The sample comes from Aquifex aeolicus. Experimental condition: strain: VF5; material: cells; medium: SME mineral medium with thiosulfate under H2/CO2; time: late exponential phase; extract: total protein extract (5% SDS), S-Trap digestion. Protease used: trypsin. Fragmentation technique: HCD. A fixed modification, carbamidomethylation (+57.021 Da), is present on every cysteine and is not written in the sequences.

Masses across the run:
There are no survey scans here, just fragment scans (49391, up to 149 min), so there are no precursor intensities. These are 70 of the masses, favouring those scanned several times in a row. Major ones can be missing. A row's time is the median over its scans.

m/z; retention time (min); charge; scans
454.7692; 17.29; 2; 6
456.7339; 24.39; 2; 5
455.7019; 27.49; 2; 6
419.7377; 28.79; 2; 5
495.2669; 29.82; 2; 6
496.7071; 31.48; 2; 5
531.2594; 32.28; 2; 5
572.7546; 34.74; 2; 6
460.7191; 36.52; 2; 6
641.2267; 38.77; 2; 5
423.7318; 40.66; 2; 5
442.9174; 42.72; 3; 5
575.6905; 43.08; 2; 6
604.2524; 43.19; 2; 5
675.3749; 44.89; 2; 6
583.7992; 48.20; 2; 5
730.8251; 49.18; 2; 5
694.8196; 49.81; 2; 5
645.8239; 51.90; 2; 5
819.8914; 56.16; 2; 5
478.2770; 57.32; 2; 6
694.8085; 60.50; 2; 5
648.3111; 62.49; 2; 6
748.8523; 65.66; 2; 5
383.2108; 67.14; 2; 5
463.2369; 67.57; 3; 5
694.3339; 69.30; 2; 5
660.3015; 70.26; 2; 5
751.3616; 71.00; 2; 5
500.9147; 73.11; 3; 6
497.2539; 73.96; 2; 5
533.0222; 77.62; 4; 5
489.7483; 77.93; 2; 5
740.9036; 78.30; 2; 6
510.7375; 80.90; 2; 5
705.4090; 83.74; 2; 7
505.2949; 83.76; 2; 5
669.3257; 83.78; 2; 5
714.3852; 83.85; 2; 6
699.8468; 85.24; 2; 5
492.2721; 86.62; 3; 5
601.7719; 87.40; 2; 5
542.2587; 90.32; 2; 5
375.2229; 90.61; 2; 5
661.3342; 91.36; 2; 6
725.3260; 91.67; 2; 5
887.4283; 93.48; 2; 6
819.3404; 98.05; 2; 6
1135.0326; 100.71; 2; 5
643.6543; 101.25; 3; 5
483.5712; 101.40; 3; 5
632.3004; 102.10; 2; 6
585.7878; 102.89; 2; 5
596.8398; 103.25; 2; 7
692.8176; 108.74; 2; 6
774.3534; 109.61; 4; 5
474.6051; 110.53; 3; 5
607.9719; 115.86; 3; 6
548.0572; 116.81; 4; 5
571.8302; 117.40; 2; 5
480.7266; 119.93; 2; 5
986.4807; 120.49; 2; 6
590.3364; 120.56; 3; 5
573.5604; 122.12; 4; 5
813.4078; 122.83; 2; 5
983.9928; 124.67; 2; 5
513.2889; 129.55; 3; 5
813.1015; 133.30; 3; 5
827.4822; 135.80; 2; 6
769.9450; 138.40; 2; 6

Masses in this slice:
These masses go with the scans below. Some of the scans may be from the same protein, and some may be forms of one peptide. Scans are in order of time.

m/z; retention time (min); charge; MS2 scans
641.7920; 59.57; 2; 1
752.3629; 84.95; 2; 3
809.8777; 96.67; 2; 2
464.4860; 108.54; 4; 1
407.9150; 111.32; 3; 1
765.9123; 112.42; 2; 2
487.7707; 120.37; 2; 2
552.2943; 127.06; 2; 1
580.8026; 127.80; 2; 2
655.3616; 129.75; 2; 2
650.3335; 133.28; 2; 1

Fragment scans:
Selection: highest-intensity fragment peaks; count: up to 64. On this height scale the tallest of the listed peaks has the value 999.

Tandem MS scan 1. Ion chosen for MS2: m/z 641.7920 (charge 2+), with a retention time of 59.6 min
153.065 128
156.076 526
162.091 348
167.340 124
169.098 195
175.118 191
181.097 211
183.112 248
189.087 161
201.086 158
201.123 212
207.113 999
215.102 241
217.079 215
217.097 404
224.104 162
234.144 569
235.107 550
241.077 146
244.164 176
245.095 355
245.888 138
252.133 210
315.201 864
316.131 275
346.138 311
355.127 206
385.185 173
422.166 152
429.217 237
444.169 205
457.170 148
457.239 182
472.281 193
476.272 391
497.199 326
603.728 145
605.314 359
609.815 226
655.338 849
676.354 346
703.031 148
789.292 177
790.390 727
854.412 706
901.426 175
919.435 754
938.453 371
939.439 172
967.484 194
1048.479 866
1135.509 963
First choice: FSEENAEEISK
Assignment confidence: very high
Alternatives: none
Fragment annotation:
y2	234.144
y4	476.272
y5	605.314
y6	676.354
y7	790.390
y8	919.435
y9	1048.479
y10	1135.509
b2	235.107
y8-H2O	901.426
b2-H2O	217.097
b3-H2O	346.138
a2	207.113
IS-H2O internal	183.112
SE-CO internal	189.087
AE internal	201.086
IS internal	201.123
SE internal	217.079
EENA internal	444.169

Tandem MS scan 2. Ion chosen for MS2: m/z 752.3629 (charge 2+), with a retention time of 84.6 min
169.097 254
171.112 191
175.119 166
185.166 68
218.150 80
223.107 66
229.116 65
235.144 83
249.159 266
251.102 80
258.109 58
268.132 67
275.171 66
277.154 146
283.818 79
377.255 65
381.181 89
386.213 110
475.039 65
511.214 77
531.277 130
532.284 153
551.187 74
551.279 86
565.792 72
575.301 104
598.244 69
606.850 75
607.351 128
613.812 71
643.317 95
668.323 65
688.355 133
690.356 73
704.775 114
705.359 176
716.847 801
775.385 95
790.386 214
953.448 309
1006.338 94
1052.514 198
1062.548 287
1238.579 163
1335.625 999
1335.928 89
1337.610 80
First choice: APPGEVYFAGENPR
Assignment confidence: very high
Alternatives: none
Fragment annotation:
y1	175.119
y3	386.213
y6	643.317
y7	790.386
y8	953.448
y9	1052.514
y11	1238.579
y12	1335.625
y12++	668.323
y13++	716.847
b2	169.097
b6	551.279
EV internal	229.116
AGE internal	258.109

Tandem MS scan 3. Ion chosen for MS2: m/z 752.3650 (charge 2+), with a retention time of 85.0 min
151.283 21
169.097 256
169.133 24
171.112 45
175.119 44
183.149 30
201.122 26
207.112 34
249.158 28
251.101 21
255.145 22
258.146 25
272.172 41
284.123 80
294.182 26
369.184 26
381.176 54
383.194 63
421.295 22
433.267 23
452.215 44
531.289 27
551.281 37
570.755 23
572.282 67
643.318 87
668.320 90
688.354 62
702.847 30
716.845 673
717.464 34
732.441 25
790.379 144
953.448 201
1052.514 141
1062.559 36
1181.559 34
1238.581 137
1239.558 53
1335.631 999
The same precursor as scan 2 and at about the same time. The peaks in common include that scan's y6, y7, y8, y9, y11, y12, y12++ and y13++.
First choice: APPGEVYFAGENPR
Assignment confidence: very high
Alternatives: none
Fragment annotation:
y1	175.119
y2	272.172
y5	572.282
y6	643.318
y7	790.379
y8	953.448
y9	1052.514
y10	1181.559
y11	1238.581
y12	1335.631
y12++	668.320
y13++	716.845
b2	169.097
b5	452.215
b6	551.281
y2-NH3	255.145
y3-NH3	369.184
PGE internal	284.123
PPGE internal	381.176
PGEV internal	383.194

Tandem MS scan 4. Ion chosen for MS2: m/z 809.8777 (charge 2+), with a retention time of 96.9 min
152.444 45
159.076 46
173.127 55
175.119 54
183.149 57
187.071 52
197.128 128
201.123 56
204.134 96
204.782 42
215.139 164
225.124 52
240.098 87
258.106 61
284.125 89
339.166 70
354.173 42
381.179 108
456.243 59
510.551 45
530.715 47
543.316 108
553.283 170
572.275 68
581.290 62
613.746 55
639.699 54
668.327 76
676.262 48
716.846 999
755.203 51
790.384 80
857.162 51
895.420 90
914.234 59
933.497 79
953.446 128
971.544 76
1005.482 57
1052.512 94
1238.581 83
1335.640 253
Relative to scan 3, this peptide measures about 115.03 Da heavier. Recurring here: scan 3's y5, y7, y8, y9, y11, y12, y12++ and y13++. Shifted by that mass: scan 3's b2 to 284.125 (b3 here).
First choice: DAPPGEVYFAGENPR
Assignment confidence: very high
Alternatives: none
Fragment annotation:
y1	175.119
y5	572.275
y7	790.384
y8	953.446
y9	1052.512
y11	1238.581
y12	1335.640
y12++	668.327
y13++	716.846
b2	187.071
b3	284.125
b4	381.179
a2	159.076
AGE-H2O internal	240.098
AGE internal	258.106

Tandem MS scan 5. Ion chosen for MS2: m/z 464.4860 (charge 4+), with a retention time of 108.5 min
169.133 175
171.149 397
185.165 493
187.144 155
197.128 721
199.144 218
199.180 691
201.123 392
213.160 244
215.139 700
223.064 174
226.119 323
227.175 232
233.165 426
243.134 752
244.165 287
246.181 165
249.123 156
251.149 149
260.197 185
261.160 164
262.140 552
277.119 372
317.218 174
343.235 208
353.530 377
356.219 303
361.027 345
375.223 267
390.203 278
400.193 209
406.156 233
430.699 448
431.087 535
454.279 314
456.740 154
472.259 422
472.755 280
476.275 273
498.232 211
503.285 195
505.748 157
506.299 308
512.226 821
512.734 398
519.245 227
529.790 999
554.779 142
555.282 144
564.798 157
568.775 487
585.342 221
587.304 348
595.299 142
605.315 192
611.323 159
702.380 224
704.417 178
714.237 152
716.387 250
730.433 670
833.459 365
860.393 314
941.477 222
First choice: unidentified
Seems to contain ions of: IELFEYPQELHHGIK [z=4] - b2 243.134, y2 260.197, y3 317.218, b3 356.219, y4 454.279, b4 503.285, y6 704.417, y7 833.459

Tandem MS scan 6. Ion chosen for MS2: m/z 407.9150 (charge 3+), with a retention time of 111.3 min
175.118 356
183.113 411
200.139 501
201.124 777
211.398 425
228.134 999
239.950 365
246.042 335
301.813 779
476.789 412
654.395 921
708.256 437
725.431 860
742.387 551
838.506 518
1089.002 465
First choice: GVINLAHSLGLK
Assignment confidence: high
Alternatives: none
Fragment annotation:
y6	654.395
y7	725.431
y8	838.506
y9++	476.789

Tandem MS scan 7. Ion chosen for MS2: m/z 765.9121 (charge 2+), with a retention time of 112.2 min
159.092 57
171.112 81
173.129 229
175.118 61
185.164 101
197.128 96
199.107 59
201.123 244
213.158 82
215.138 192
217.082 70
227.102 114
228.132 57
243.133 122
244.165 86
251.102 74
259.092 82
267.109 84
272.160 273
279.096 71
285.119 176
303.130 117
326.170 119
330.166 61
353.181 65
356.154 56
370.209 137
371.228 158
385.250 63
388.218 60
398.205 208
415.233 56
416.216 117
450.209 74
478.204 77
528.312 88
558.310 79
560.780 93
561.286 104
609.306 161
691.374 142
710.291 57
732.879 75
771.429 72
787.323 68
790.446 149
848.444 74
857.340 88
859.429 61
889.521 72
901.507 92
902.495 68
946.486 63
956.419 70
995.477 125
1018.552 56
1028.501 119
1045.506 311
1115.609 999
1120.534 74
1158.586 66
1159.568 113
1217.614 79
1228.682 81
First choice: GSGTLPEVVYLGNPK
Assignment confidence: very high
Alternatives: none
Fragment annotation:
y2	244.165
y4	415.233
y5	528.312
y6	691.374
y7	790.446
y8	889.521
y9	1018.552
y10	1115.609
y10++	558.310
y11	1228.682
b4	303.130
b5	416.216
b4-H2O	285.119
b5-H2O	398.205
a5	388.218
GTL internal	272.160
PEV internal	326.170

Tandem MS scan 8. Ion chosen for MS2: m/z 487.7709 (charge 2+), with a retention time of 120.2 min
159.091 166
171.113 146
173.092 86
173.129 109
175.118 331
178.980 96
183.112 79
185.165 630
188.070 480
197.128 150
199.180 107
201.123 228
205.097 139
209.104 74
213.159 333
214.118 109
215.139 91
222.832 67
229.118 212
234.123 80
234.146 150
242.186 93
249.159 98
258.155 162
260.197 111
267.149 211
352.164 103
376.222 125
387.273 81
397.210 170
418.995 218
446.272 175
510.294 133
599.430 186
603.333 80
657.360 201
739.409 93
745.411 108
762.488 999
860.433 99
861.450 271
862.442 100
First choice: LGFFIYSK
Assignment confidence: high
Alternatives: none
Fragment annotation:
y2	234.146
y3	397.210
y4	510.294
y5	657.360
y7	861.450
b2	171.113

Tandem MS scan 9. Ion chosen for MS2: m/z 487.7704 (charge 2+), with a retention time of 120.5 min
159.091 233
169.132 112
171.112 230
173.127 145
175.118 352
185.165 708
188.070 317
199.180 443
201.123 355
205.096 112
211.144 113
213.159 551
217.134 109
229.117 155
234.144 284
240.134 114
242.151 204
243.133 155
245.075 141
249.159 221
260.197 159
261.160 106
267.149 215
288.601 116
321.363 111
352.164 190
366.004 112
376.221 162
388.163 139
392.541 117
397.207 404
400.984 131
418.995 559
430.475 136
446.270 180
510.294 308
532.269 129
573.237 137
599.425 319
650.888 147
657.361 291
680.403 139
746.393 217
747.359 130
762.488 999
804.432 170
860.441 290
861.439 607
Same precursor as scan 8 and at about the same time. Shared peaks include scan 8's b2, y2, y3, y4, y5 and y7.
First choice: LGFFIYSK
Assignment confidence: very high
Alternatives: none
Fragment annotation:
y2	234.144
y3	397.207
y4	510.294
y5	657.361
y6	804.432
y7	861.439
b2	171.112

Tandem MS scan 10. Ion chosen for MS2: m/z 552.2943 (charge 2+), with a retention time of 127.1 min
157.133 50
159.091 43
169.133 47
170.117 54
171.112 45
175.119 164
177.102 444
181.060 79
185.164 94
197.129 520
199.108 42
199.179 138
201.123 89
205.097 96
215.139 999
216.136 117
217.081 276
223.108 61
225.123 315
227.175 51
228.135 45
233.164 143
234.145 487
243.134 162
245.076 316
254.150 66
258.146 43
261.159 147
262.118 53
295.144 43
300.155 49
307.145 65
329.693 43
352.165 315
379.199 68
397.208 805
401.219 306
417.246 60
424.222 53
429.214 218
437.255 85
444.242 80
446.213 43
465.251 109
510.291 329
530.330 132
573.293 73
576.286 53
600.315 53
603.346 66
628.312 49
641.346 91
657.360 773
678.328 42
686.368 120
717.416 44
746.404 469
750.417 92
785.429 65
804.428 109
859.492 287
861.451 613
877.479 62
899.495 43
Against scan 8, this peptide measures about 129.05 Da heavier. The peaks in common include scan 8's y2, y3, y4, y5 and y7. Shifted by that mass: scan 8's b2 to 300.155 (b3 here).
First choice: ELGFFIYSK
Assignment confidence: very high
Alternatives: none
Fragment annotation:
y2	234.145
y3	397.208
y4	510.291
y5	657.360
y6	804.428
y7	861.451
b2	243.134
b3	300.155
y2-H2O	216.136
y3-H2O	379.199
b2-H2O	225.123
b4-H2O	429.214
b5-H2O	576.286
a2	215.139
LG internal	171.112
GF-CO internal	177.102
GF internal	205.097
FI-CO internal	233.164
FI internal	261.159
FF internal	295.144
GFF internal	352.165
FIY internal	424.222
LGFF internal	465.251

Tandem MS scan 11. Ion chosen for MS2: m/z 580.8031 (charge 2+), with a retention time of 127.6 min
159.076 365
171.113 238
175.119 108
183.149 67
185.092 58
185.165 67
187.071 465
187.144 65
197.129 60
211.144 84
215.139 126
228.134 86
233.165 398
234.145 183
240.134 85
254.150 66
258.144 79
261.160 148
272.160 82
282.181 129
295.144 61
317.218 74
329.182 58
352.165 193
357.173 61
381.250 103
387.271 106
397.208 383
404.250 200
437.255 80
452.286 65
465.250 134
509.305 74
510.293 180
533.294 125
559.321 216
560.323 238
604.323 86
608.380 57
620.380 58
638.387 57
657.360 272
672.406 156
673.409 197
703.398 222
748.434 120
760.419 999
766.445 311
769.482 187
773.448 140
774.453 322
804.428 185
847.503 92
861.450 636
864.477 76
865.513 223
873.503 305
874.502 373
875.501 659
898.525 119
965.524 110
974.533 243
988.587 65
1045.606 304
Relative to scan 10, this peptide measures about 57.02 Da heavier. Shared peaks include scan 10's y2, y3, y4, y5, y6 and y7. Moved by the same mass: that scan's b3 to 357.173 (b4 here).
First choice: GELGFFIYSK
Assignment confidence: very high
Alternatives: none
Fragment annotation:
y2	234.145
y3	397.208
y4	510.293
y5	657.360
y5++	329.182
y6	804.428
y7	861.450
y8	974.533
b2	187.071
b4	357.173
a2	159.076
a3	272.160
GFF internal	352.165
LGFF internal	465.250
Probable co-eluting peptide: EKPLAVAGVIGGLESGIK [z=3] - b2 258.144, y3 317.218, y4 404.250, y5 533.294, b6 638.387, y7 703.398, y8 760.419, b8 766.445, b9 865.513, y9 873.503

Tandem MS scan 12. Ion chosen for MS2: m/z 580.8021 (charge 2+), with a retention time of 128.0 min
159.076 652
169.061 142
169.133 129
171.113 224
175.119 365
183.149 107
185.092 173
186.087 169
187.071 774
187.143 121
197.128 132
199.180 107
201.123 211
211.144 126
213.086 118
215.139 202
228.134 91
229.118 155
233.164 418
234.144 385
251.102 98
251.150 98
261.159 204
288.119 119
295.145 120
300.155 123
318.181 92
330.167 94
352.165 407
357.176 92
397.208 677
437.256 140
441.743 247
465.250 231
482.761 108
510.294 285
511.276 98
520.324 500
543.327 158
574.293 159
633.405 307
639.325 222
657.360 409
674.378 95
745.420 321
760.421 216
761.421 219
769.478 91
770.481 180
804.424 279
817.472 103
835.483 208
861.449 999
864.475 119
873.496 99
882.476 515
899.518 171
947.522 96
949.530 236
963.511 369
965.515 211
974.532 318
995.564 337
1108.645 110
Same precursor as scan 11 and at about the same time. The peaks in common include that scan's b4, y2, y3, y4, y5, y6, y7 and y8.
First choice: GELGFFIYSK
Assignment confidence: very high
Alternatives: none
Fragment annotation:
y2	234.144
y3	397.208
y4	510.294
y5	657.360
y6	804.424
y7	861.449
y8	974.532
b2	187.071
b3	300.155
b4	357.176
b2-H2O	169.061
a2	159.076
LGF internal	318.181
GFF internal	352.165
LGFF internal	465.250

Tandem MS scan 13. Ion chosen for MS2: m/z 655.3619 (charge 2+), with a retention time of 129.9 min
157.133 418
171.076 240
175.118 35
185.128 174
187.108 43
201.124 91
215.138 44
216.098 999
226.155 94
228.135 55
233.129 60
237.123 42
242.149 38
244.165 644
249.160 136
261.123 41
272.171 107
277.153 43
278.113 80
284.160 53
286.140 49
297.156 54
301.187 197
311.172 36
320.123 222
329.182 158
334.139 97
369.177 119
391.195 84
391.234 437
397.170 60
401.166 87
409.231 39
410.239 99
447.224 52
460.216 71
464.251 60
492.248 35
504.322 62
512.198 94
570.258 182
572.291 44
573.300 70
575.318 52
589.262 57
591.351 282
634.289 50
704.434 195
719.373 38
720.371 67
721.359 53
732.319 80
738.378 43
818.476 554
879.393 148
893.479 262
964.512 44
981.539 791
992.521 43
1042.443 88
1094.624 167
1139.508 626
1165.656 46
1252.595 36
First choice: SGALYNLSIFPK
Assignment confidence: very high
Alternatives: none
Fragment annotation:
y2	244.165
y3	391.234
y4	504.322
y5	591.351
y6	704.434
y7	818.476
y8	981.539
y9	1094.624
y10	1165.656
b3	216.098
b4	329.182
b5	492.248
b7	719.373
y2-H2O	226.155
y8-NH3	964.512
b4-H2O	311.172
b6-NH3	589.262
a4	301.187
a5	464.251
AL-CO internal	157.133
AL internal	185.128
LS internal	201.124
NL internal	228.135
GAL internal	242.149
LY-CO internal	249.160
LY internal	277.153
YN internal	278.113
LYN internal	391.195

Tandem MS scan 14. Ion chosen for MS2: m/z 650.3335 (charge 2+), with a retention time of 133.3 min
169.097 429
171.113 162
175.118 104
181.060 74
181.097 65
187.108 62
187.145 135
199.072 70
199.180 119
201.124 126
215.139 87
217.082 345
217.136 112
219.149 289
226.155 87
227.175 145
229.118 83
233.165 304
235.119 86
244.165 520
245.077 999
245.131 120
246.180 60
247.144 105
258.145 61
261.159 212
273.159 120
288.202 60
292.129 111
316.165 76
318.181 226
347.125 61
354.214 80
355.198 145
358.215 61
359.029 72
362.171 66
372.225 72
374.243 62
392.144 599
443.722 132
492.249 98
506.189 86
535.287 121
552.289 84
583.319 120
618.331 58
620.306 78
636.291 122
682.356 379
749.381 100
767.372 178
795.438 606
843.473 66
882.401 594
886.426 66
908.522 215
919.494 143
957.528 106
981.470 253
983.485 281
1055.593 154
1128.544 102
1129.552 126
First choice: DEFILFYQPK
Assignment confidence: very high
Alternatives: none
Fragment annotation:
y2	244.165
y3	372.225
y4	535.287
y5	682.356
y6	795.438
y7	908.522
y8	1055.593
b2	245.077
b3	392.144
y2-H2O	226.155
y3-H2O	354.214
y3-NH3	355.198
a2	217.082
FIL internal	374.243

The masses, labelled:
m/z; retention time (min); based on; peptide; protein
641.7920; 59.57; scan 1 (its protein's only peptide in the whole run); FSEENAEEISK; Mce/MlaD domain-containing protein (O67491) (rests on one peptide)
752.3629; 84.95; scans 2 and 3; APPGEVYFAGENPR; nuoC2
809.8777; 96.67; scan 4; DAPPGEVYFAGENPR; nuoC2
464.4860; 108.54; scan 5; unknown; -
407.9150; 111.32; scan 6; GVINLAHSLGLK; Uncharacterized protein (O67220)
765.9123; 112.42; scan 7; GSGTLPEVVYLGNPK; Uncharacterized protein (O67220)
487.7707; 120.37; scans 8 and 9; LGFFIYSK; nuoC2
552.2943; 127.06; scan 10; ELGFFIYSK; nuoC2
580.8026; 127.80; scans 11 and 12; GELGFFIYSK; nuoC2
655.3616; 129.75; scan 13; SGALYNLSIFPK; nuoC2
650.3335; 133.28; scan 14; DEFILFYQPK; Uncharacterized protein (O67220)

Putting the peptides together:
- Scans 2, 3, 4, 8, 9, 10, 11, 12 and 13: 6 peptides of NADH-quinone oxidoreductase subunit C/D 2 (nuoC2, O67335). These scans cover residues 513-537 and 549-560 of its 586 residues.
- Scans 6, 7 and 14: 3 peptides of Uncharacterized protein (aq_1151, O67220). These scans cover residues 219-233, 573-582 and 755-766 of its 814 residues.